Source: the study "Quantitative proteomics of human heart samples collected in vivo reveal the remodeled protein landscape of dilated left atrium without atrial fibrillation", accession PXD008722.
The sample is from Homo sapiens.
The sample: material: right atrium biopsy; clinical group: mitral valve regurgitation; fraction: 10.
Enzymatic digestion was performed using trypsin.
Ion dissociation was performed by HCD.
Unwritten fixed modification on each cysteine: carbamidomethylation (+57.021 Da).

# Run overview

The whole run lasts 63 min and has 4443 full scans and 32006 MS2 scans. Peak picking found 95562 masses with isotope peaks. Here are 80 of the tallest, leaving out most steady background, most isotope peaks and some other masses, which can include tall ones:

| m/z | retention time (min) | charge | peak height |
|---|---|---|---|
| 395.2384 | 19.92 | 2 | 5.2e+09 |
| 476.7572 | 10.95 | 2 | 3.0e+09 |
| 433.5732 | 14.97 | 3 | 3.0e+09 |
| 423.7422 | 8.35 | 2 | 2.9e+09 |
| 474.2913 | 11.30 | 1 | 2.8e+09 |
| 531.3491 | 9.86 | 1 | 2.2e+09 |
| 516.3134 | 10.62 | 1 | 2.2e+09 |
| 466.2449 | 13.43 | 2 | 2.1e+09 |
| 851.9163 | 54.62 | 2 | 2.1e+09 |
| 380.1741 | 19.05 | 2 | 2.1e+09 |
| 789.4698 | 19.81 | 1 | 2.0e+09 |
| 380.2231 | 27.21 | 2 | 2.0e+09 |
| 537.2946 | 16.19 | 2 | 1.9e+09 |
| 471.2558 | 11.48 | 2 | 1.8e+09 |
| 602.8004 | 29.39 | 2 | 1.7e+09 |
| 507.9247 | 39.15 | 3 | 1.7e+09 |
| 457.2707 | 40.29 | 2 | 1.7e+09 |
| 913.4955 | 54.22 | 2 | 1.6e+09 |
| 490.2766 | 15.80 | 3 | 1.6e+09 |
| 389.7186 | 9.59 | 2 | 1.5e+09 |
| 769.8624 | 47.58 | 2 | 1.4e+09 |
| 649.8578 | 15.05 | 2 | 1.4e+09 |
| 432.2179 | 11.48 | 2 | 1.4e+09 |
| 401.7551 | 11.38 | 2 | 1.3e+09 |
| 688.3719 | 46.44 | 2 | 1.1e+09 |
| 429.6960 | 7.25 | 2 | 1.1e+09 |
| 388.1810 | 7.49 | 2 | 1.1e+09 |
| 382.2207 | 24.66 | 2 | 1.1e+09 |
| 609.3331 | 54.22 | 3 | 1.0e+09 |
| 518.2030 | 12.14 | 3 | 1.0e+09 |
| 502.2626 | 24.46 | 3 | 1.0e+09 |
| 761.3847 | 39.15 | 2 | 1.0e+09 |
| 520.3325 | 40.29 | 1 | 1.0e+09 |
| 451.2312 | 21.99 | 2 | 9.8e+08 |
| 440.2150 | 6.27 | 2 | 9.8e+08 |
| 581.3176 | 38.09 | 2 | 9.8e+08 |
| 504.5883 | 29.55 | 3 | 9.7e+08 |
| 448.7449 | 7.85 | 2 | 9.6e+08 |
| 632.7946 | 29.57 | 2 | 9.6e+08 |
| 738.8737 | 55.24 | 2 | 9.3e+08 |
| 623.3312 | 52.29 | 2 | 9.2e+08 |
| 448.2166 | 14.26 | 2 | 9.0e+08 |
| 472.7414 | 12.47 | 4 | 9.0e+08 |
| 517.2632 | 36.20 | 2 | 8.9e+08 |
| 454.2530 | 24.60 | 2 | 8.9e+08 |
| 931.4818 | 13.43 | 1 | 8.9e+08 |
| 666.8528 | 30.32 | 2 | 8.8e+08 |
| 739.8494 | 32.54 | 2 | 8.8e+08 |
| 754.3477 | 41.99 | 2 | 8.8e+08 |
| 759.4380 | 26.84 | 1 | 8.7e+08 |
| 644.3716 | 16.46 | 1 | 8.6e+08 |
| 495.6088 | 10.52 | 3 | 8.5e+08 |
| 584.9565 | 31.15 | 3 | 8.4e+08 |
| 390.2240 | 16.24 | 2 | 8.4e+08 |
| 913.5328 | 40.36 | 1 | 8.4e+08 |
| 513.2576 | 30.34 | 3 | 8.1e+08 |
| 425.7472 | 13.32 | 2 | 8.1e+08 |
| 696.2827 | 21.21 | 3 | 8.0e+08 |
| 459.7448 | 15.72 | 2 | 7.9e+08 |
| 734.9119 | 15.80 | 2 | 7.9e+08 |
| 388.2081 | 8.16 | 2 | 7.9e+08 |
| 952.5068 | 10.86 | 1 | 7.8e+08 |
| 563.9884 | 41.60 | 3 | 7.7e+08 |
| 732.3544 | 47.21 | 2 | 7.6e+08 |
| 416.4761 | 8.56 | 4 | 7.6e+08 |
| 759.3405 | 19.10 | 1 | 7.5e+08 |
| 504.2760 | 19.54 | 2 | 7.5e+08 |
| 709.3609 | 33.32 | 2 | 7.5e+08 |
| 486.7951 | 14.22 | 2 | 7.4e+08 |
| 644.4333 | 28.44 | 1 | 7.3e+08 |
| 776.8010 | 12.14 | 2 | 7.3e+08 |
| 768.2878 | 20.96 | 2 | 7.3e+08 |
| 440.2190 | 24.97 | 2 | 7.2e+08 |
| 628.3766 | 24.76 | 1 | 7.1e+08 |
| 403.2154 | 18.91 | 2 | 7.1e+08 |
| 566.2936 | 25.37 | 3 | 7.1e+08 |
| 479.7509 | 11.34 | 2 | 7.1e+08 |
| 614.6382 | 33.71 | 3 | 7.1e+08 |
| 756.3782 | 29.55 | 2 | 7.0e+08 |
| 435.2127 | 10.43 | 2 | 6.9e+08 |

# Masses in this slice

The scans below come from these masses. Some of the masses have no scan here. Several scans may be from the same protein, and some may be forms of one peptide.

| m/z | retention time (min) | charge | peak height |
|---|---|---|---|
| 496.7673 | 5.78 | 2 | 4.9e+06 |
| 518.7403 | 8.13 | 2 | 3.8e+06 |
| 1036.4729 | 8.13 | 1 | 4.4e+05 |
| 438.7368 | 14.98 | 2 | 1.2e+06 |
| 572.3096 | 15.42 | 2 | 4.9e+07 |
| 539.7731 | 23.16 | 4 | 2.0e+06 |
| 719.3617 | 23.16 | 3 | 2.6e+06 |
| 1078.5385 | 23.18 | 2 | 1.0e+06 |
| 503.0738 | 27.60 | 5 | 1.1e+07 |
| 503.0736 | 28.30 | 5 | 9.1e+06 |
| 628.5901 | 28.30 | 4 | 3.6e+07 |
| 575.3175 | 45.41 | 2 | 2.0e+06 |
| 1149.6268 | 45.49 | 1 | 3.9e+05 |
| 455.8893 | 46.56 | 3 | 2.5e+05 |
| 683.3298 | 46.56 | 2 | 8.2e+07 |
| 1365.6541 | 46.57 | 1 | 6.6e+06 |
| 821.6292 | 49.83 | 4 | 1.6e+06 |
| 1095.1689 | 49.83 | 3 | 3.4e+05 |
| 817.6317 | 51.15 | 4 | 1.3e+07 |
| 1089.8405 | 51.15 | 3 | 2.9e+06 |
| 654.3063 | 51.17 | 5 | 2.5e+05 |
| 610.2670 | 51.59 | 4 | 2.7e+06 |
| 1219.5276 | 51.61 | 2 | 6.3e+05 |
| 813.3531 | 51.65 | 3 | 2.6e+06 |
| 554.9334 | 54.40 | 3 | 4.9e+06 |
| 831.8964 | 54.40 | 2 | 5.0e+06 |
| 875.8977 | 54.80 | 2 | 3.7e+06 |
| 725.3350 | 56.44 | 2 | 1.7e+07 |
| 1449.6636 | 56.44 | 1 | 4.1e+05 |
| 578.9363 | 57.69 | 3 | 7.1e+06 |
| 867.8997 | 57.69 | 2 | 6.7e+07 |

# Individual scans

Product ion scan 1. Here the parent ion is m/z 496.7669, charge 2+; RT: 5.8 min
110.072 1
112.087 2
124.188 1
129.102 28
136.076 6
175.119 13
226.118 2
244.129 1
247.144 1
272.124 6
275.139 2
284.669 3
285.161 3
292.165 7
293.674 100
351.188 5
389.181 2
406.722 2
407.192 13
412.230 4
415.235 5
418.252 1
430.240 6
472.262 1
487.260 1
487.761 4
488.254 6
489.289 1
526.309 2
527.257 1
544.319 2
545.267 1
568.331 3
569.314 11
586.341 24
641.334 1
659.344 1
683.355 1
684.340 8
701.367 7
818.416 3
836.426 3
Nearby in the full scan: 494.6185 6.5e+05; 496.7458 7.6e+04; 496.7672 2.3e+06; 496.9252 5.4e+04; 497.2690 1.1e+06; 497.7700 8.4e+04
Match: YKDPASRR [0.99]
Protein: Supervillin (SVIL, O95425)
Fragment matches:
- 293.674: y5^2+
- 586.341: y5
- 407.192: b3
- 175.119: y1
- 569.314: y5-NH3
- 684.340: y6-NH3
- 292.165: b2
- 701.367: y6
- 488.254: precursor-NH3^2+
- 136.076: Imm-Y
- 415.235: y7^2+
- 351.188: y6^2+
- 487.761: precursor-H2O^2+
- 412.230: internal-PASR
- 285.161: y5-NH3^2+
- 818.416: b7
- 284.669: y5-H2O^2+
- 568.331: y5-H2O
- 112.087: Imm-R-NH3
- 406.722: y7-NH3^2+
- 275.139: b2-NH3
- 389.181: b3-H2O
- 489.289: y4
- 244.129: internal-KD
- 418.252: y3
- 472.262: y4-NH3
- 683.355: y6-H2O

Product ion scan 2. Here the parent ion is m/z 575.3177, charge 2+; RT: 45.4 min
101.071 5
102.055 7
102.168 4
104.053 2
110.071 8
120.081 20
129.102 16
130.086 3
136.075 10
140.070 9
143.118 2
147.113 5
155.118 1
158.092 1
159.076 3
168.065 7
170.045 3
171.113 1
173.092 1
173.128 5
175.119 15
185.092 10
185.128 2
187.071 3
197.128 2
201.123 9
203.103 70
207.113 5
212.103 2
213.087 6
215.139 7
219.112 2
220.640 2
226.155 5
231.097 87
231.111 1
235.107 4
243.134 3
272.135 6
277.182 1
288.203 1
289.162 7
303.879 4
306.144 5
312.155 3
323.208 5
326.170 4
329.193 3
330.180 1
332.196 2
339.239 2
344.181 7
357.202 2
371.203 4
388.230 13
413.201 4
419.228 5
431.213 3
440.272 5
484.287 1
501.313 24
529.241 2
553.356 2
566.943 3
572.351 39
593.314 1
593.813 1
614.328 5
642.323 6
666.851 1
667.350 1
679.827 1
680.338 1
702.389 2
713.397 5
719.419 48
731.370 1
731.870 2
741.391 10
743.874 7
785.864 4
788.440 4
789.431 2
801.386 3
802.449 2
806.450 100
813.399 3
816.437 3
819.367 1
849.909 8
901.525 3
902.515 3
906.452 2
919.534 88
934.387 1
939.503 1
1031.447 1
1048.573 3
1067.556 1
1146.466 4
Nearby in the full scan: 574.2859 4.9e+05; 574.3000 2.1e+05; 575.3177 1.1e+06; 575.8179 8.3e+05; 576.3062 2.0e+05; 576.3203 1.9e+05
Match: TELSFALVNR [0.99]
Protein: Bis(5'-adenosyl)-triphosphatase (FHIT, P49789)
Fragment matches:
- 806.450: y7
- 919.534: y8
- 231.097: b2
- 203.103: a2
- 719.419: y6
- 572.351: y5
- 501.313: y4
- 120.081: Imm-F
- 175.119: y1
- 388.230: y3
- 201.123: internal-LS
- 215.139: internal-EL-CO
- 102.055: Imm-E
- 344.181: b3
- 289.162: y2
- 272.135: y2-NH3
- 213.087: b2-H2O
- 173.128: internal-LS-CO
- 207.113: internal-SF-CO
- 419.228: internal-LSFA
- 306.144: internal-SFA
- 371.203: y3-NH3
- 326.170: b3-H2O
- 413.201: b4-H2O
- 235.107: internal-SF
- 788.440: y7-H2O
- 431.213: b4
- 1048.573: y9
- 901.525: y8-H2O
- 243.134: internal-EL
- 902.515: y8-NH3
- 702.389: y6-NH3
- 185.128: internal-AL
- 332.196: internal-FAL
- 789.431: y7-NH3
- 219.112: internal-FA
- 158.092: y1-NH3
- 484.287: y4-NH3

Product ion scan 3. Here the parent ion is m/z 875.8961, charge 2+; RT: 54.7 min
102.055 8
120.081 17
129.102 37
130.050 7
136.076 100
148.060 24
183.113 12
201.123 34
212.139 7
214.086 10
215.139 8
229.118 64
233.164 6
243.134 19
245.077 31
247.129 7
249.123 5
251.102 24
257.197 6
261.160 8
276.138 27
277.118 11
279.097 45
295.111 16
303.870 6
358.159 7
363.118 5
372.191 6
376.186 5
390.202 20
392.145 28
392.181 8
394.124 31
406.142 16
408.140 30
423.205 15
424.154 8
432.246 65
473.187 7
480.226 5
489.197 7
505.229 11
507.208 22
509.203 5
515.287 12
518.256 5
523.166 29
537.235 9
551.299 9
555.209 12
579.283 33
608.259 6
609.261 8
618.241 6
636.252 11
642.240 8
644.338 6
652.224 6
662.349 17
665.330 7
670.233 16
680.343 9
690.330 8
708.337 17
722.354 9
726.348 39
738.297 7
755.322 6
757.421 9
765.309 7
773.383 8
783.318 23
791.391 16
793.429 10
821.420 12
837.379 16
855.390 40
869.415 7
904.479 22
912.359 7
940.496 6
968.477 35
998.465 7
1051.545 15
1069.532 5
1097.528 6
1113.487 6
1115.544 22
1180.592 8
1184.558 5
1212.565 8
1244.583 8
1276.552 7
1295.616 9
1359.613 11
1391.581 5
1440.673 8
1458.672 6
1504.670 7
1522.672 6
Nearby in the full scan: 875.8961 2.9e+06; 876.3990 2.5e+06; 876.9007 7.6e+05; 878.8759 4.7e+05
Match: IDYDEFLEFM[Oxidation]KGVE [0.99]
Protein: Troponin C, slow skeletal and cardiac muscles (TNNC1, P63316)
Fragment matches:
- 136.076: Imm-Y
- 432.246: y4
- 229.118: b2
- 279.097: internal-DY
- 855.390: y7
- 726.348: y6
- 968.477: y8
- 201.123: a2
- 579.283: y5
- 245.077: internal-DE
- 394.124: internal-DYD
- 408.140: internal-YDE
- 523.166: internal-DYDE
- 392.145: internal-DEF
- 276.138: internal-M[Oxidation]K
- 251.102: internal-DY-CO
- 148.060: y1
- 783.318: b6
- 1115.544: y9
- 904.479: y8-CH4SO
- 507.208: b4
- 390.202: internal-EFL
- 243.134: internal-LE
- 120.081: Imm-F
- 662.349: y6-CH4SO
- 708.337: y6-H2O
- 295.111: internal-FM[Oxidation]
- 791.391: y7-CH4SO
- 837.379: y7-H2O
- 406.142: internal-EFM[Oxidation]-H2O
- 1051.545: y9-CH4SO
- 423.205: internal-FM[Oxidation]K
- 555.209: internal-YDEF
- 636.252: b5
- 1359.613: y11
- 277.118: internal-EF
- 505.229: internal-DEFL
- 537.235: internal-LEFM[Oxidation]
- 1295.616: y11-CH4SO
- 261.160: internal-FL
- 215.139: internal-LE-CO
- 424.154: internal-EFM[Oxidation]
- 1440.673: b12-CH4SO
- 392.181: b3
- 102.055: Imm-E
- 1244.583: y10
- 1180.592: y10-CH4SO
- 765.309: b6-H2O
- 247.129: y2
- 489.197: b4-H2O
- 1504.670: b12
- 130.050: y1-H2O
- 618.241: b5-H2O
- 755.322: a6
- 233.164: internal-FL-CO
- 372.191: internal-EFL-H2O
- 608.259: a5
- 1097.528: y9-H2O
- 1522.672: y12
- 1458.672: y12-CH4SO
- 249.123: internal-EF-CO
- 480.226: internal-FM[Oxidation]KG

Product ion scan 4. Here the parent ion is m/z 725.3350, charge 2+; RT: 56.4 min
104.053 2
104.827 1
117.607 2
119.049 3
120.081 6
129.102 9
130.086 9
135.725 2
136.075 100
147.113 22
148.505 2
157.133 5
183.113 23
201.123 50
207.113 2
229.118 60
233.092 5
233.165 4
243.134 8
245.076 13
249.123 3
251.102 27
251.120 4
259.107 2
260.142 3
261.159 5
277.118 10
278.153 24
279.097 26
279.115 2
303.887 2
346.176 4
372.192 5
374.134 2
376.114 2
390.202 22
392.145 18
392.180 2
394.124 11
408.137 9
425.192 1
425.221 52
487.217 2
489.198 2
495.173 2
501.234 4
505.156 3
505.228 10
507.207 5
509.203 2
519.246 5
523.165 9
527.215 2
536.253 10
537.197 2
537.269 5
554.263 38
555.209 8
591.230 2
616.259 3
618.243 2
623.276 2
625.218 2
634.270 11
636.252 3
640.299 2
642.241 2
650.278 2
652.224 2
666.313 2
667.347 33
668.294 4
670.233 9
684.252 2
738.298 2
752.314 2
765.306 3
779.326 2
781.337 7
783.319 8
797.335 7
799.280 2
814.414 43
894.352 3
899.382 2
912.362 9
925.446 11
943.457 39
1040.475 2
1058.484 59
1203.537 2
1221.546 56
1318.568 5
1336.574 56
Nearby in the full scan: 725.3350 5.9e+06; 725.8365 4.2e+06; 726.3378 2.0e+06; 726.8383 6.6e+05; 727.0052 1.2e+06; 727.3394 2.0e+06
Against scan 3, the neutral mass is about 301.12 Da lighter. The peaks in common include that scan's b2, b3, b4, b5 and b6. Shifted by that mass: scan 3's y5 to 278.153 (y2 here), y6 to 425.221 (y3 here), y7 to 554.263 (y4 here), y8 to 667.347 (y5 here), y9 to 814.414 (y6 here).
Match: IDYDEFLEFMK [0.99]
Protein: Troponin C, slow skeletal and cardiac muscles (TNNC1, P63316)
Fragment matches:
- 136.075: Imm-Y
- 229.118: b2
- 1058.484: y8
- 1221.546: y9
- 1336.574: y10
- 425.221: y3
- 201.123: a2
- 814.414: y6
- 943.457: y7
- 554.263: y4
- 667.347: y5
- 251.102: internal-DY-CO
- 279.097: internal-DY
- 278.153: y2
- 147.113: y1
- 390.202: internal-EFL
- 392.145: internal-DEF
- 245.076: internal-DE
- 394.124: internal-DYD
- 925.446: y7-H2O
- 277.118: internal-EF
- 505.228: internal-DEFL
- 536.253: y4-H2O
- 408.137: internal-YDE
- 129.102: y1-H2O
- 523.165: internal-DYDE
- 130.086: y1-NH3
- 243.134: internal-LE
- 783.319: b6
- 555.209: internal-YDEF
- 120.081: Imm-F
- 519.246: internal-EFLE
- 537.269: internal-FLEF
- 372.192: internal-EFL-H2O
- 261.159: internal-FL
- 507.207: b4
- 1318.568: y10-H2O
- 251.120: internal-FM-CO
- 233.165: internal-FL-CO
- 765.306: b6-H2O
- 260.142: y2-H2O
- 636.252: b5
- 249.123: internal-EF-CO
- 392.180: b3
- 104.053: Imm-M
- 489.198: b4-H2O
- 279.115: internal-FM
- 1040.475: y8-H2O
- 618.243: b5-H2O
- 374.134: internal-DEF-H2O
- 259.107: internal-EF-H2O
- 1203.537: y9-H2O

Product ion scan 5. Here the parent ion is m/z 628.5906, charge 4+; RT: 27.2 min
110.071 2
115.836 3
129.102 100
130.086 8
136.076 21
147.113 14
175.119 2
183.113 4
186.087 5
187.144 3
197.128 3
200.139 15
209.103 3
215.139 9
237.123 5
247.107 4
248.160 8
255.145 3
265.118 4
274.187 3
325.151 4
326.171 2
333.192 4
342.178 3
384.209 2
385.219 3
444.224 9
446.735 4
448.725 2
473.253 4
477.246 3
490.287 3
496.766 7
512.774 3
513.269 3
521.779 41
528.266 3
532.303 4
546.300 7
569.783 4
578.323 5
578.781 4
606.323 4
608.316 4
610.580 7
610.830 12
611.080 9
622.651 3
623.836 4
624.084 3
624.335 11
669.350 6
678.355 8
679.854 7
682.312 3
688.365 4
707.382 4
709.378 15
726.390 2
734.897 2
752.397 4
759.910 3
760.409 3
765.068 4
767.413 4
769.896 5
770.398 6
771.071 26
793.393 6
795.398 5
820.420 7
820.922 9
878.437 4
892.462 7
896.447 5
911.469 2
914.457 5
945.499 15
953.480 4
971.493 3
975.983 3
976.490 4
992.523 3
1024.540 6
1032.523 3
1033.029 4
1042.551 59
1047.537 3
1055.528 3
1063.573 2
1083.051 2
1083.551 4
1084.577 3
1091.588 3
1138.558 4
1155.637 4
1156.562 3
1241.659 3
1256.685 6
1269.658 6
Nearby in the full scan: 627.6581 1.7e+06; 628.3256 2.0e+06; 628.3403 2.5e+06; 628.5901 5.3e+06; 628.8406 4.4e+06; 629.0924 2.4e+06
Match: no reliable match

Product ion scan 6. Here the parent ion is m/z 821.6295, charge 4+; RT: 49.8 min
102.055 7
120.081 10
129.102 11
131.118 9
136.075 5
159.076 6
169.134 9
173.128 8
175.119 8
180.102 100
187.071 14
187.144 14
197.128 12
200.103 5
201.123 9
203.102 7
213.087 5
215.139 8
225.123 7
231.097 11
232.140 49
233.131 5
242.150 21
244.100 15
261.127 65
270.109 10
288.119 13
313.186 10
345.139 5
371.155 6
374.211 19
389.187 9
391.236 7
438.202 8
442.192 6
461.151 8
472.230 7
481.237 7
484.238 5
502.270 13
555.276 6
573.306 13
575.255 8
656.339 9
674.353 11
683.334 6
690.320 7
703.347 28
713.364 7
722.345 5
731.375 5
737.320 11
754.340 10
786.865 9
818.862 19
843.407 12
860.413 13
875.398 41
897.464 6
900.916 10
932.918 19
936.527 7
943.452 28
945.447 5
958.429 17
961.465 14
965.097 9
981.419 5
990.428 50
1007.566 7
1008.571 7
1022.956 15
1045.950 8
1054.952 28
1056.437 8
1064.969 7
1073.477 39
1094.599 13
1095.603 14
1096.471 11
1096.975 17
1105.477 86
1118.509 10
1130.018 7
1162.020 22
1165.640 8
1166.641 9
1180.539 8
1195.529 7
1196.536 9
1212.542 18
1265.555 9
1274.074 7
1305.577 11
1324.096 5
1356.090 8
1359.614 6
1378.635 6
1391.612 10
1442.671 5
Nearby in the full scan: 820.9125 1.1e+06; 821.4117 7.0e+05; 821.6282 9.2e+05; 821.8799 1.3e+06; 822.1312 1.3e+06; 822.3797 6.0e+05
Match: IM[Oxidation]LQATGETITEDDIEELM[Oxidation]KDGDKNNDGR [0.99]
Protein: Troponin C, slow skeletal and cardiac muscles (TNNC1, P63316)
Fragment matches:
- 1105.477: y19^2+
- 261.127: b2
- 990.428: y9
- 232.140: y2
- 875.398: y8
- 1073.477: y19-CH4SO^2+
- 703.347: y6
- 1054.952: y18^2+
- 943.452: b9-H2O
- 1162.020: y20^2+
- 242.150: internal-LQ
- 818.862: y14^2+
- 932.918: y16^2+
- 374.211: b3
- 1212.542: y21^2+
- 1096.975: y19-NH3^2+
- 1022.956: y18-CH4SO^2+
- 187.071: internal-GE
- 187.144: internal-TI-CO
- 961.465: b9
- 502.270: b4
- 860.413: b8
- 573.306: b5
- 288.119: internal-TGE
- 197.128: b2-CH4SO
- 231.097: internal-ET
- 737.320: y19^3+
- 674.353: b6
- 1305.577: y23^2+
- 1096.471: y19-H2O^2+
- 900.916: y16-CH4SO^2+
- 1118.509: y10
- 313.186: internal-LQA
- 270.109: internal-TGE-H2O
- 1391.612: y25^2+
- 754.340: y13^2+
- 389.187: internal-M[Oxidation]LQ
- 786.865: y14-CH4SO^2+
- 656.339: b6-H2O
- 1196.536: b21-NH3^2+
- 1265.555: y11
- 575.255: y5
- 438.202: y8^2+
- 1356.090: y24^2+
- 1045.950: y18-H2O^2+
- 175.119: y1
- 1180.539: y21-CH4SO^2+
- 461.151: internal-TEDD
- 215.139: internal-TI
- 102.055: Imm-E
- 203.102: internal-ET-CO
- 1130.018: y20-CH4SO^2+
- 713.364: b7-H2O
- 159.076: internal-TG
- 1359.614: y25-CH4SO^2+
- 1378.635: y12
- 897.464: b9-CH4SO
- 233.131: a2
- 200.103: internal-QA
- 731.375: b7
- 981.419: y17-H2O^2+
- 1324.096: y24-CH4SO^2+
- 722.345: y13-CH4SO^2+
- 213.087: internal-ET-H2O

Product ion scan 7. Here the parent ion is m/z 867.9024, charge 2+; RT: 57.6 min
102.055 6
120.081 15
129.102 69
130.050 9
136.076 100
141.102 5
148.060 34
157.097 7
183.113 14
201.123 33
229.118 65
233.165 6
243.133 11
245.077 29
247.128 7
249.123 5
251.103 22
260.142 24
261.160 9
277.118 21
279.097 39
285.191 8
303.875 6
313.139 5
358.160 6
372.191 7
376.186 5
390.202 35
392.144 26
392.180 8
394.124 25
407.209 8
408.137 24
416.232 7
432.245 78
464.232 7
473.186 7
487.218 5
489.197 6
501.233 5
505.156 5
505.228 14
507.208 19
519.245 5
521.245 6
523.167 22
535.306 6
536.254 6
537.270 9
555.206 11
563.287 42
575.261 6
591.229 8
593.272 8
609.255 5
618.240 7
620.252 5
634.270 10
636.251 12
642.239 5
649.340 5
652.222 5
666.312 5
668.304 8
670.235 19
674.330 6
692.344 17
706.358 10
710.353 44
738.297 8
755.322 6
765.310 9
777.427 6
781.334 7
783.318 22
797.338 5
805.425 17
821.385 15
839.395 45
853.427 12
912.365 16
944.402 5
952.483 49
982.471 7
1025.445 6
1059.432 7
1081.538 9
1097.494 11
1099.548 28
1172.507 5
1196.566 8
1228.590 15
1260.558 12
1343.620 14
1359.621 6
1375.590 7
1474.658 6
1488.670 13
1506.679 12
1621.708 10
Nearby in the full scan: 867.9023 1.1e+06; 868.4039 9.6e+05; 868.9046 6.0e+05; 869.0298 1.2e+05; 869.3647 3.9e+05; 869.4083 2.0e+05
Relative to scan 3, this peptide measures about 15.99 Da lighter. The peaks in common include scan 3's b2, b3, b4, b5, b6, y1, y2 and y4. Shifted by that mass: scan 3's b12 to 1488.670, y5 to 563.287, y6 to 710.353, y7 to 839.395, y8 to 952.483.
Match: IDYDEFLEFMKGVE [0.99]
Protein: Troponin C, slow skeletal and cardiac muscles (TNNC1, P63316)
Fragment matches:
- 136.076: Imm-Y
- 432.245: y4
- 129.102: internal-GV-CO
- 229.118: b2
- 952.483: y8
- 839.395: y7
- 710.353: y6
- 563.287: y5
- 279.097: internal-DY
- 390.202: internal-EFL
- 148.060: y1
- 201.123: a2
- 245.077: internal-DE
- 1099.548: y9
- 392.144: internal-DEF
- 394.124: internal-DYD
- 408.137: internal-YDE
- 260.142: internal-MK
- 523.167: internal-DYDE
- 251.103: internal-DY-CO
- 783.318: b6
- 277.118: internal-EF
- 507.208: b4
- 692.344: y6-H2O
- 821.385: y7-H2O
- 120.081: Imm-F
- 1228.590: y10
- 1343.620: y11
- 505.228: internal-DEFL
- 1488.670: b12
- 636.251: b5
- 1506.679: y12
- 243.133: internal-LE
- 555.206: internal-YDEF
- 1621.708: y13
- 1081.538: y9-H2O
- 537.270: internal-FLEF
- 130.050: y1-H2O
- 261.160: internal-FL
- 765.310: b6-H2O
- 407.209: internal-FMK
- 285.191: internal-KGV
- 392.180: b3
- 372.191: internal-EFL-H2O
- 247.128: y2
- 464.232: internal-FMKG
- 157.097: internal-GV
- 618.240: b5-H2O
- 416.232: internal-MKGV
- 1025.445: b8
- 489.197: b4-H2O
- 521.245: internal-LEFM
- 755.322: a6
- 536.254: internal-EFMK
- 102.055: Imm-E
- 233.165: internal-FL-CO
- 1172.507: b9
- 519.245: internal-EFLE
- 249.123: internal-EF-CO

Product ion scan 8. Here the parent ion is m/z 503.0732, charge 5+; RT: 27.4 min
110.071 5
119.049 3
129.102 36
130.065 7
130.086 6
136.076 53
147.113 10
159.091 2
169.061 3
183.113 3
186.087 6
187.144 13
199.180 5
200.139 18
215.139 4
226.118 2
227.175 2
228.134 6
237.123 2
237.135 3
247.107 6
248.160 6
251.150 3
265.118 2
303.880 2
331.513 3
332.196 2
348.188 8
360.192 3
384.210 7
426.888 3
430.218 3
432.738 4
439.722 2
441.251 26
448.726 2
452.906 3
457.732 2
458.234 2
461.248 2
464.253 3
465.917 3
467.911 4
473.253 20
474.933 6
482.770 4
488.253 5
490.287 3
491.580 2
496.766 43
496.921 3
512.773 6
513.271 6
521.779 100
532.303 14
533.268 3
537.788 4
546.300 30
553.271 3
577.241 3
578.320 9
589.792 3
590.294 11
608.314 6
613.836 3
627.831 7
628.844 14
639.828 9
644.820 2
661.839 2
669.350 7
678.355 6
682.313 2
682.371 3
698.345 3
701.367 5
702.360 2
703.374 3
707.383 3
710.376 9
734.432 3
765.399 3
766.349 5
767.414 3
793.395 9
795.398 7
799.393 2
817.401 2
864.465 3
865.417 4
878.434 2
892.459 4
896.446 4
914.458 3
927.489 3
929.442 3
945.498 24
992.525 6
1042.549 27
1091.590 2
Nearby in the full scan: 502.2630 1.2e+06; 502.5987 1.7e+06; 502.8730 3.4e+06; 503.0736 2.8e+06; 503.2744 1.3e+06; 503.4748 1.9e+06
Match: no confident match

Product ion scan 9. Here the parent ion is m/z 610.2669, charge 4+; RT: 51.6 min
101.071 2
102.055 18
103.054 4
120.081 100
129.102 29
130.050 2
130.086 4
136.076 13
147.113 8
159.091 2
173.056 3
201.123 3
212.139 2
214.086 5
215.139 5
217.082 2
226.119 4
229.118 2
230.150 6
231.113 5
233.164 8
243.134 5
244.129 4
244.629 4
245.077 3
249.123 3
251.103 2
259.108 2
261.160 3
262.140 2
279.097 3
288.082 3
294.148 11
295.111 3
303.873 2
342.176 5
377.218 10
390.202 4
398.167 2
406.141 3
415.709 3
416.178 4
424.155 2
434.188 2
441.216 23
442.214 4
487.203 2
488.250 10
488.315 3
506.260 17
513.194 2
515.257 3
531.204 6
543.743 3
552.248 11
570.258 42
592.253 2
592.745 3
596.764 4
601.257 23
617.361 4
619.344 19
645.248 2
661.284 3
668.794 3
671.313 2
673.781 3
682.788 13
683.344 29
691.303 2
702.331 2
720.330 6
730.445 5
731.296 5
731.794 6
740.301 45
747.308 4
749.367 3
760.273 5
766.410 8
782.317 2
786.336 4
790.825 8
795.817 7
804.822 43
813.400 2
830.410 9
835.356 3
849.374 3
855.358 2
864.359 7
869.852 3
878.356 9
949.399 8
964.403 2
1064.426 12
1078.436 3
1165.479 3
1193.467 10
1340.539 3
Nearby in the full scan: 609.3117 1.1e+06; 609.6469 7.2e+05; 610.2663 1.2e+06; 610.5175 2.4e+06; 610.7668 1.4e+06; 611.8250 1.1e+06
Match: DGDKN[Deamidated]NDGRIDYDEFLEFM[Oxidation]K [0.90]; or DGDKNN[Deamidated]DGRIDYDEFLEFM[Oxidation]K [0.05]
Protein: Troponin C, slow skeletal and cardiac muscles (TNNC1, P63316)
Fragment matches for the leading candidate:
- 120.081: Imm-F
- 740.301: b13^2+
- 804.822: b14^2+
- 570.258: y4
- 683.344: y5
- 129.102: y1-H2O
- 441.216: y3
- 601.257: b11^2+
- 619.344: y5-CH4SO
- 102.055: Imm-E
- 506.260: y4-CH4SO
- 136.076: Imm-Y
- 682.788: b12^2+
- 552.248: y4-H2O
- 294.148: y2
- 377.218: y3-CH4SO
- 878.356: b15^2+
- 830.410: y6
- 147.113: y1
- 233.164: internal-FL-CO
- 766.410: y6-CH4SO
- 795.817: b14-H2O^2+
- 531.204: b5
- 230.150: y2-CH4SO
- 731.794: b13-NH3^2+
- 243.134: internal-LE
- 731.296: b13-H2O^2+
- 760.273: b7
- 215.139: internal-LE-CO
- 342.176: y5^2+
- 390.202: internal-EFL
- 244.129: internal-DK
- 416.178: b4
- 130.086: y1-NH3
- 869.852: b15-NH3^2+
- 288.082: b3
- 543.743: b10^2+
- 173.056: b2
- 245.077: internal-DE
- 592.745: b11-NH3^2+
- 279.097: internal-DY
- 415.709: y6^2+
- 295.111: internal-FM[Oxidation]
- 261.160: internal-FL
- 673.781: b12-H2O^2+
- 406.141: internal-EFM[Oxidation]-H2O
- 201.123: internal-ID-CO
- 424.155: internal-EFM[Oxidation]
- 398.167: b4-H2O
- 592.253: b11-H2O^2+
- 251.103: internal-DY-CO
- 645.248: b6
- 217.082: internal-DE-CO
- 487.203: b9^2+
- 513.194: b5-H2O
- 229.118: internal-ID

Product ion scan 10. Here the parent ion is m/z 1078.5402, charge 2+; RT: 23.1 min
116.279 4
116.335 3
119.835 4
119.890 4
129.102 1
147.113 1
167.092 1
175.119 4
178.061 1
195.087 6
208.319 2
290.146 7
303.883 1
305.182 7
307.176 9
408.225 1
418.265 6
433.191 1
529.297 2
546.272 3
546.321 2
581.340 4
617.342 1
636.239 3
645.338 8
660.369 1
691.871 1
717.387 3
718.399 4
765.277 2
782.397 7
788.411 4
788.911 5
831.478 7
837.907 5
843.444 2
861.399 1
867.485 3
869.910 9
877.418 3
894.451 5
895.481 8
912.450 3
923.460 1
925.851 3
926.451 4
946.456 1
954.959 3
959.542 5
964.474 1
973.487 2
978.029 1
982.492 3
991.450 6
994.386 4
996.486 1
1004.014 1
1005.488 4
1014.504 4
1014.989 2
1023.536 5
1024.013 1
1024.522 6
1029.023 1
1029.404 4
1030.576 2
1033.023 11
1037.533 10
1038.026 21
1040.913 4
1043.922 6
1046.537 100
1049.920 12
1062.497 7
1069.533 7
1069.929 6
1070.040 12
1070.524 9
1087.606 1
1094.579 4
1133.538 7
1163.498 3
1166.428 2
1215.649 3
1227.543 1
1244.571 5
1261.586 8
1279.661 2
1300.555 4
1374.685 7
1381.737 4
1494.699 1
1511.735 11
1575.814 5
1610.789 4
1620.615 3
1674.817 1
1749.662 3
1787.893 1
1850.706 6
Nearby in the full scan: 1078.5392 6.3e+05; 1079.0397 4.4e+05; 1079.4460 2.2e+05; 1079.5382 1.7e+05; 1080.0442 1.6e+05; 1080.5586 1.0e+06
Match: M[Oxidation]REIVHIQAGQCGNQIGTK [0.99]
Protein: Tubulin beta-6 chain (TUBB6, Q9BUF5)
Fragment matches:
- 1046.537: precursor-CH4SO^2+
- 1070.040: precursor-H2O^2+ M+1
- 1511.735: y14
- 869.910: b15^2+
- 895.481: b7
- 645.338: b5
- 1261.586: y12
- 1062.497: y10
- 1069.533: precursor-H2O^2+
- 782.397: b6
- 305.182: y3
- 1374.685: y13
- 1133.538: y11
- 831.478: b7-CH4SO
- 418.265: y4
- 1023.536: b8
- 959.542: b8-CH4SO
- 1244.571: y12-NH3
- 1610.789: y15
- 581.340: b5-CH4SO
- 926.451: b16^2+
- 1005.488: y9
- 1094.579: b9
- 718.399: b6-CH4SO
- 954.959: b17^2+
- 877.418: y8
- 717.387: y7
- 867.485: a7
- 546.272: b4
- 1279.661: b11
- 1030.576: b9-CH4SO
- 546.321: y5
- 529.297: y5-NH3
- 617.342: a5
- 946.456: b17-NH3^2+
- 1674.817: b15-CH4SO
- 129.102: y1-H2O
- 147.113: y1
- 1787.893: b16-CH4SO
- 433.191: b3
- 1494.699: y14-NH3
- 1087.606: b10-CH4SO
- 861.399: b15-NH3^2+
- 660.369: y6
- 996.486: b18-H2O^2+

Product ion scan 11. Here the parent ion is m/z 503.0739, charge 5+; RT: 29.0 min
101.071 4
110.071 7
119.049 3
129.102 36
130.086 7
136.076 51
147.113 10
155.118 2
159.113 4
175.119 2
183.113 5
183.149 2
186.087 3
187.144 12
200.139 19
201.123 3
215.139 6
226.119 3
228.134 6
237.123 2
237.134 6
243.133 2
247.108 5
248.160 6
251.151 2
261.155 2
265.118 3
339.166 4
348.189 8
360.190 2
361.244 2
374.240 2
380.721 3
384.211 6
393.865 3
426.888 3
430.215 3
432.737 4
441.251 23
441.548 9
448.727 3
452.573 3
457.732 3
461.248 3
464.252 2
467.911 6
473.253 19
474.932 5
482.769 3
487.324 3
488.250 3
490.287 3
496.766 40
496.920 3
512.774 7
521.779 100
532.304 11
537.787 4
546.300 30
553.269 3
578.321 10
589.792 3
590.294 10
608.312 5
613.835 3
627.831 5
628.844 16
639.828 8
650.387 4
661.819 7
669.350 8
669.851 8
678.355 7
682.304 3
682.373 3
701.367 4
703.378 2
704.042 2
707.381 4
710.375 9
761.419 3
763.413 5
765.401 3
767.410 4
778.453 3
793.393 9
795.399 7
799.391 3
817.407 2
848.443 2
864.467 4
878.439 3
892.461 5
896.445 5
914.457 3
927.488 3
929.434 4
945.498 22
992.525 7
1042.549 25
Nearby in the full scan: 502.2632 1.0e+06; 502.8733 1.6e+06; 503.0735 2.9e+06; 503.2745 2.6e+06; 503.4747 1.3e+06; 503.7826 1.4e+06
Match: NVARSLLMERDALKPN[Deamidated]SPLTER [0.60]
Protein: Tetratricopeptide repeat protein 38 (TTC38, Q5R3I4), if the peptide is right
Fragment matches:
- 521.779: y9^2+
- 1042.549: y9
- 441.251: b4
- 578.321: y10^2+
- 348.189: y9^3+
- 669.851: b12-H2O^2+
- 992.525: y17^2+
- 512.774: y9-H2O^2+
- 896.445: y8-H2O
- 448.727: y8-H2O^2+
- 457.732: y8^2+
- 914.457: y8
- 613.835: y11^2+
- 799.391: y7-H2O
- 817.407: y7
- 175.119: y1

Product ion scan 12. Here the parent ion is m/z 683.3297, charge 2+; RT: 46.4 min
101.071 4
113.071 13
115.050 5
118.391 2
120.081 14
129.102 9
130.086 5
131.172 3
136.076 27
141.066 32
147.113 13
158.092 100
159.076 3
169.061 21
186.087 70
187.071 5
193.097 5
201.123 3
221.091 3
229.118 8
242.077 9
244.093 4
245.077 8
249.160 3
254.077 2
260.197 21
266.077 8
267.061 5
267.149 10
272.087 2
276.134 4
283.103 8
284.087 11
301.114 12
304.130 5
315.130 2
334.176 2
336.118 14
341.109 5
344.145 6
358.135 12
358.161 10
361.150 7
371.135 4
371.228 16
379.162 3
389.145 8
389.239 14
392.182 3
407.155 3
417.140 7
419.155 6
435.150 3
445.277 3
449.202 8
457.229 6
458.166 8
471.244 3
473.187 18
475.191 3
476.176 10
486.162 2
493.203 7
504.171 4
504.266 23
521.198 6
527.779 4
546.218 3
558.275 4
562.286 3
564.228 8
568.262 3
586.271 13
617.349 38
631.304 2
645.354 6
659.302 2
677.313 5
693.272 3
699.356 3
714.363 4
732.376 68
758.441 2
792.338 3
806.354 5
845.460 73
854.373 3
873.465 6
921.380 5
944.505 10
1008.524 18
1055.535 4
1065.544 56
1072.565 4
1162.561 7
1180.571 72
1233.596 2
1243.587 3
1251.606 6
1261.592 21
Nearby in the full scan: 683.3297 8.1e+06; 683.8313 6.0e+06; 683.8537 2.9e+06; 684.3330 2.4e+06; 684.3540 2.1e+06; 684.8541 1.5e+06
Match: NADGYIDLDELK [0.99]
Protein: Troponin C, slow skeletal and cardiac muscles (TNNC1, P63316)
Fragment matches:
- 158.092: a2
- 845.460: y7
- 1180.571: y10
- 186.087: b2
- 732.376: y6
- 1065.544: y9
- 617.349: y5
- 136.076: Imm-Y
- 504.266: y4
- 169.061: b2-NH3
- 260.197: y2
- 1008.524: y8
- 473.187: internal-DLDE
- 371.228: y3-H2O
- 336.118: internal-DGY
- 389.239: y3
- 147.113: y1
- 301.114: b3
- 358.135: b4
- 284.087: b3-NH3
- 358.161: internal-LDE
- 129.102: y1-H2O
- 283.103: b3-H2O
- 245.077: internal-DE
- 449.202: internal-DGYI
- 229.118: internal-ID
- 493.203: a5
- 1162.561: y10-H2O
- 344.145: internal-DLD
- 521.198: b5
- 457.229: internal-IDLD
- 1251.606: y11
- 130.086: y1-NH3
- 193.097: internal-GY-CO
- 187.071: internal-AD
- 341.109: b4-NH3
- 244.093: internal-ADG
- 714.363: y6-H2O
- 504.171: b5-NH3
- 201.123: internal-ID-CO
- 407.155: internal-ADGY
- 221.091: internal-GY
- 392.182: internal-YID
- 159.076: internal-AD-CO
- 471.244: internal-LDEL
- 334.176: internal-GYI
- 1233.596: y11-H2O

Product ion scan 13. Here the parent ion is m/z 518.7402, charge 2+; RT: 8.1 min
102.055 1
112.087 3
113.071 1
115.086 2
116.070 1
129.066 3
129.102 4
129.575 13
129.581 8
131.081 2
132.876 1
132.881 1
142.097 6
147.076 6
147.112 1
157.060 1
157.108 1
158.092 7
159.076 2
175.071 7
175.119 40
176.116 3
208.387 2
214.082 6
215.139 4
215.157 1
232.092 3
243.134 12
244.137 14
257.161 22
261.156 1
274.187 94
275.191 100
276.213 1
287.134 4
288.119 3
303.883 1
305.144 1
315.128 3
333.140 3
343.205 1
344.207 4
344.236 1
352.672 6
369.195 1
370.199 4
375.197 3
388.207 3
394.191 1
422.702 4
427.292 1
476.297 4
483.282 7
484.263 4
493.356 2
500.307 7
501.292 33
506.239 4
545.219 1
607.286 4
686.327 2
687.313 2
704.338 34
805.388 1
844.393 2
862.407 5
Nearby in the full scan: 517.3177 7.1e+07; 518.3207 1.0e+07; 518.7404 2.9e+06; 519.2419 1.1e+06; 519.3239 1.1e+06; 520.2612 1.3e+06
Match: SSGTPTMNGGK [0.99]
Protein: Fibroblast growth factor 12 (FGF12, P61328)
Fragment matches:
- 704.338: y7
- 175.071: b2
- 214.082: b3-H2O
- 352.672: y7^2+
- 147.076: a2
- 862.407: y9
- 607.286: y6
- 422.702: y9-H2O^2+
- 506.239: y5
- 129.102: y1-H2O
- 333.140: b4
- 375.197: y4
- 315.128: b4-H2O
- 232.092: b3
- 687.313: y7-NH3
- 844.393: y9-H2O
- 686.327: y7-H2O
- 157.060: b2-H2O
- 394.191: y8-H2O^2+
- 805.388: y8
- 305.144: a4
- 147.112: y1
- 261.156: y3

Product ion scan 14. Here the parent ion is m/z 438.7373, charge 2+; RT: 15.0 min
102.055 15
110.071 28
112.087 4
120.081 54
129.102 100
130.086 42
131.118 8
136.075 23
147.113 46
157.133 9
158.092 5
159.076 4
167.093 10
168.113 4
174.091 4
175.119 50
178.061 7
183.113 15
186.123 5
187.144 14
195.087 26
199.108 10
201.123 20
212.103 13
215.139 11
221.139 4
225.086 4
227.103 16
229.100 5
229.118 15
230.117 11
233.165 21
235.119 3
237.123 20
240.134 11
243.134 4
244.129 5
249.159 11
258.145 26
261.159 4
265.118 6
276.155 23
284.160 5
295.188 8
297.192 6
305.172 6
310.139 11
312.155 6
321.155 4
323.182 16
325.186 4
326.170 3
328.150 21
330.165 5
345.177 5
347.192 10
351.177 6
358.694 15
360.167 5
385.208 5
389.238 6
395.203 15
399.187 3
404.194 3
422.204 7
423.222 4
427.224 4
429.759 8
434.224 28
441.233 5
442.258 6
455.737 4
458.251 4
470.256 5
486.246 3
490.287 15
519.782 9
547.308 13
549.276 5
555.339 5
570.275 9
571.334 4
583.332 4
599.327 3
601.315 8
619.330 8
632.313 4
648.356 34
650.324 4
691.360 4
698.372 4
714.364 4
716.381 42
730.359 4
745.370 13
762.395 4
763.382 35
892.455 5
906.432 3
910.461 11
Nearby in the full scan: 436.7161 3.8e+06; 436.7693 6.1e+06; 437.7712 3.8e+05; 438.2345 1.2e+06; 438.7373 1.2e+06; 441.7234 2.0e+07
Match: LDTLSAEK [0.99]
Protein: Huntingtin-interacting protein 1-related protein (HIP1R, O75146)
Fragment matches:
- 129.102: y1-H2O
- 147.113: y1
- 130.086: y1-NH3
- 763.382: y7
- 648.356: y6
- 434.224: y4
- 258.145: y2-H2O
- 276.155: y2
- 201.123: a2
- 102.055: Imm-E
- 229.118: b2
- 745.370: y7-H2O
- 547.308: y5
- 347.192: y3
- 601.315: b6
- 312.155: b3-H2O
- 330.165: b3
- 730.359: b7

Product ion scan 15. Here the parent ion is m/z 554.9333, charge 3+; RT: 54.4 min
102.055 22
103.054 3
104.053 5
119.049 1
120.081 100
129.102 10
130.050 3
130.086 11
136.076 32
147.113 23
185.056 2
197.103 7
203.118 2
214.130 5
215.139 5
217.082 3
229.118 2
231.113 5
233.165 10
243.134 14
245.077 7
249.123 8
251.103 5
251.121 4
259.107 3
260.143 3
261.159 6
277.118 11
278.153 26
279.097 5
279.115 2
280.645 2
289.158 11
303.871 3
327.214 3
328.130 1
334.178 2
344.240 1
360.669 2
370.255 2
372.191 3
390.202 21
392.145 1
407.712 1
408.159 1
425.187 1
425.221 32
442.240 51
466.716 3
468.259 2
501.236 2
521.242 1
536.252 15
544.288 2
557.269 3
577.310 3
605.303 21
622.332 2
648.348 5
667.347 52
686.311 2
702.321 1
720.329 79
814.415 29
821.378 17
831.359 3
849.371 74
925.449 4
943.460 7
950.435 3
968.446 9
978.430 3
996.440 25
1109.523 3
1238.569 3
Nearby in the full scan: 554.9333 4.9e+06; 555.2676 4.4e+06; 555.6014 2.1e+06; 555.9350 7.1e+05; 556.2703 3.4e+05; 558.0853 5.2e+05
Against scan 4, the neutral mass is about 213.12 Da heavier. Recurring here: that scan's y1, y2, y3, y5, y6 and y7. Shifted by that mass: scan 4's b2 to 442.240 (b4 here), b3 to 605.303 (b5 here), b4 to 720.329 (b6 here), b5 to 849.371 (b7 here), b6 to 996.440 (b8 here).
Match: GRIDYDEFLEFMK [0.99]
Protein: Troponin C, slow skeletal and cardiac muscles (TNNC1, P63316)
Fragment matches:
- 120.081: Imm-F
- 720.329: b6
- 849.371: b7
- 667.347: y5
- 442.240: b4
- 136.076: Imm-Y
- 425.221: y3
- 814.415: y6
- 278.153: y2
- 996.440: b8
- 147.113: y1
- 102.055: Imm-E
- 390.202: internal-EFL
- 605.303: b5
- 821.378: a7
- 536.252: y4-H2O
- 243.134: internal-LE
- 277.118: internal-EF
- 130.086: y1-NH3
- 129.102: y1-H2O
- 233.165: internal-FL-CO
- 968.446: a8
- 249.123: internal-EF-CO
- 245.077: internal-DE
- 943.460: y7
- 197.103: b2-NH3
- 261.159: internal-FL
- 104.053: Imm-M
- 279.097: internal-DY
- 214.130: b2
- 251.103: internal-DY-CO
- 215.139: internal-LE-CO
- 251.121: internal-FM-CO
- 925.449: y7-H2O
- 831.359: b7-H2O
- 372.191: internal-EFL-H2O
- 259.107: internal-EF-H2O
- 978.430: b8-H2O
- 217.082: internal-DE-CO
- 327.214: b3
- 577.310: a5
- 1238.569: b10
- 260.143: y2-H2O
- 1109.523: b9
- 334.178: y5^2+
- 229.118: internal-ID
- 360.669: b6^2+
- 279.115: internal-FM
- 408.159: internal-EFM
- 425.187: b7^2+
- 407.712: y6^2+
- 702.321: b6-H2O
- 521.242: internal-LEFM
- 392.145: internal-DEF

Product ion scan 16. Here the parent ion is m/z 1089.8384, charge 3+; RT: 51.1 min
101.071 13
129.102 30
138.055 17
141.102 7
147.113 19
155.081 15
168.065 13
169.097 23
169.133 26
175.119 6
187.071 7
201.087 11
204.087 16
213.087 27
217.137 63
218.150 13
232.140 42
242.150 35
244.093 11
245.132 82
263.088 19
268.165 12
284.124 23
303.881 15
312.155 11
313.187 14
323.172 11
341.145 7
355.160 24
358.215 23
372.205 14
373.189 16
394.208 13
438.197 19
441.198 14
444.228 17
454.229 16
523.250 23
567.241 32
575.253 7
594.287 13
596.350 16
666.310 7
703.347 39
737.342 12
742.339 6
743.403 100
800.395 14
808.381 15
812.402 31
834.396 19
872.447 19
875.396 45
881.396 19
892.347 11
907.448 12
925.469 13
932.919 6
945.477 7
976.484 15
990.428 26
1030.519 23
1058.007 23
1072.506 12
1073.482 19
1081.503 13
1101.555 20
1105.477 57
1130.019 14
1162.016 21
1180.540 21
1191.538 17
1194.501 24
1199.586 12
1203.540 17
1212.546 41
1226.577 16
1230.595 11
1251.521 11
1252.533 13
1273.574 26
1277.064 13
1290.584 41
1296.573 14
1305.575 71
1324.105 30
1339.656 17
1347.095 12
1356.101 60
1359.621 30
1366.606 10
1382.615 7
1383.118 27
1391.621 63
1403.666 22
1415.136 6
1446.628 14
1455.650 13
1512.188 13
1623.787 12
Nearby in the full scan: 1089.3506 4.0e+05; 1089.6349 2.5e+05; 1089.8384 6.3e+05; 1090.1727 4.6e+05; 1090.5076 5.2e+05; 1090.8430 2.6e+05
Compared with scan 6, the neutral mass is about 16.00 Da lighter. Recurring here: that scan's y9, y16^2+, y19^2+, y20^2+, y21^2+, y23^2+, y24^2+ and y25^2+. Moved by the same mass: scan 6's b2 to 245.132, b3 to 358.215, b9 to 945.477.
Match: IMLQATGETITEDDIEELM[Oxidation]KDGDKNNDGR [0.99]
Protein: Troponin C, slow skeletal and cardiac muscles (TNNC1, P63316)
Fragment matches:
- 245.132: b2
- 1305.575: y23^2+
- 217.137: a2
- 1391.621: y25^2+
- 1356.101: y24^2+
- 1105.477: y19^2+
- 875.396: y8
- 232.140: y2
- 1212.546: y21^2+
- 703.347: y6
- 1324.105: y24-CH4SO^2+
- 1359.621: y25-CH4SO^2+
- 1273.574: y23-CH4SO^2+
- 990.428: y9
- 358.215: b3
- 1403.666: b13
- 1162.016: y20^2+
- 1180.540: y21-CH4SO^2+
- 1073.482: y19-CH4SO^2+
- 438.197: y8^2+
- 1203.540: y21-H2O^2+
- 444.228: internal-MLQA
- 373.189: internal-MLQ
- 1130.019: y20-CH4SO^2+
- 313.187: internal-LQA
- 1296.573: y23-H2O^2+
- 1455.650: y26^2+
- 101.071: Imm-Q
- 1512.188: y27^2+
- 1277.064: y22^2+
- 1347.095: y24-H2O^2+
- 575.253: y5
- 1382.615: y25-H2O^2+
- 945.477: b9
- 175.119: y1
- 932.919: y16^2+

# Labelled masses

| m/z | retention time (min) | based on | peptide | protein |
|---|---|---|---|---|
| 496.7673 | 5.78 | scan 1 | YKDPASRR | SVIL |
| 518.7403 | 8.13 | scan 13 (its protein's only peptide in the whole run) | SSGTPTMNGGK | FGF12 (rests on one peptide) |
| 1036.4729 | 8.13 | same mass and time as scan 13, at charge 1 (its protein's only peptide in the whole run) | SSGTPTMNGGK | FGF12 (rests on one peptide) |
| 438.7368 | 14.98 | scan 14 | LDTLSAEK | HIP1R |
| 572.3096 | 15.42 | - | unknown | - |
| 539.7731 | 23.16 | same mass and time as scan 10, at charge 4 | M[Oxidation]REIVHIQAGQCGNQIGTK | TUBB6 |
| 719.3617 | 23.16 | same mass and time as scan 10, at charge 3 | M[Oxidation]REIVHIQAGQCGNQIGTK | TUBB6 |
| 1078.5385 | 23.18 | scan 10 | M[Oxidation]REIVHIQAGQCGNQIGTK | TUBB6 |
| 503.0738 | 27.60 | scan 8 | unknown | - |
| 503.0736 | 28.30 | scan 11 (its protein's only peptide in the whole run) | NVARSLLMERDALKPN[Deamidated]SPLTER (uncertain) | TTC38, if the peptide is right (rests on one peptide) |
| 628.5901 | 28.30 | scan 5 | unknown | - |
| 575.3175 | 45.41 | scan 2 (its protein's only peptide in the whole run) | TELSFALVNR | FHIT (rests on one peptide) |
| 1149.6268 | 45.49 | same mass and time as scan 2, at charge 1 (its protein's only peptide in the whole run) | TELSFALVNR | FHIT (rests on one peptide) |
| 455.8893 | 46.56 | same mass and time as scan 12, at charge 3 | NADGYIDLDELK | TNNC1 |
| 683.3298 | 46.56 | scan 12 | NADGYIDLDELK | TNNC1 |
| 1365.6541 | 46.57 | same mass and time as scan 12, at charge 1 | NADGYIDLDELK | TNNC1 |
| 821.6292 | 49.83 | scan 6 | IM[Oxidation]LQATGETITEDDIEELM[Oxidation]KDGDKNNDGR | TNNC1 |
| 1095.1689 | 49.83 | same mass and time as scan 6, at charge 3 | IM[Oxidation]LQATGETITEDDIEELM[Oxidation]KDGDKNNDGR | TNNC1 |
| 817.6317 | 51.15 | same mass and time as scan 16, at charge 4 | IMLQATGETITEDDIEELM[Oxidation]KDGDKNNDGR | TNNC1 |
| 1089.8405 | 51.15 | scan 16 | IMLQATGETITEDDIEELM[Oxidation]KDGDKNNDGR | TNNC1 |
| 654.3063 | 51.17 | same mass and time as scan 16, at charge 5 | IMLQATGETITEDDIEELM[Oxidation]KDGDKNNDGR | TNNC1 |
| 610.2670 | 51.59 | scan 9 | DGDKN[Deamidated]NDGRIDYDEFLEFM[Oxidation]K (site uncertain) | TNNC1 |
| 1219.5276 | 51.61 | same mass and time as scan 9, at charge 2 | DGDKN[Deamidated]NDGRIDYDEFLEFM[Oxidation]K (site uncertain) | TNNC1 |
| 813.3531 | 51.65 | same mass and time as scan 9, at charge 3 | DGDKN[Deamidated]NDGRIDYDEFLEFM[Oxidation]K (site uncertain) | TNNC1 |
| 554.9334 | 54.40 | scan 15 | GRIDYDEFLEFMK | TNNC1 |
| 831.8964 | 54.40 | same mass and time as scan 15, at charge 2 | GRIDYDEFLEFMK | TNNC1 |
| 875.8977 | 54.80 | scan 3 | IDYDEFLEFM[Oxidation]KGVE | TNNC1 |
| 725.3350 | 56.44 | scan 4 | IDYDEFLEFMK | TNNC1 |
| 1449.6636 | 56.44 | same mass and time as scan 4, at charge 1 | IDYDEFLEFMK | TNNC1 |
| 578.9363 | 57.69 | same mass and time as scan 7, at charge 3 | IDYDEFLEFMKGVE | TNNC1 |
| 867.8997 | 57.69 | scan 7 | IDYDEFLEFMKGVE | TNNC1 |

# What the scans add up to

- Scans 3, 4, 6, 7, 9, 12, 15 and 16: 6 peptides of Troponin C, slow skeletal and cardiac muscles (TNNC1, P63316). These scans cover residues 107-161 of its 161 residues.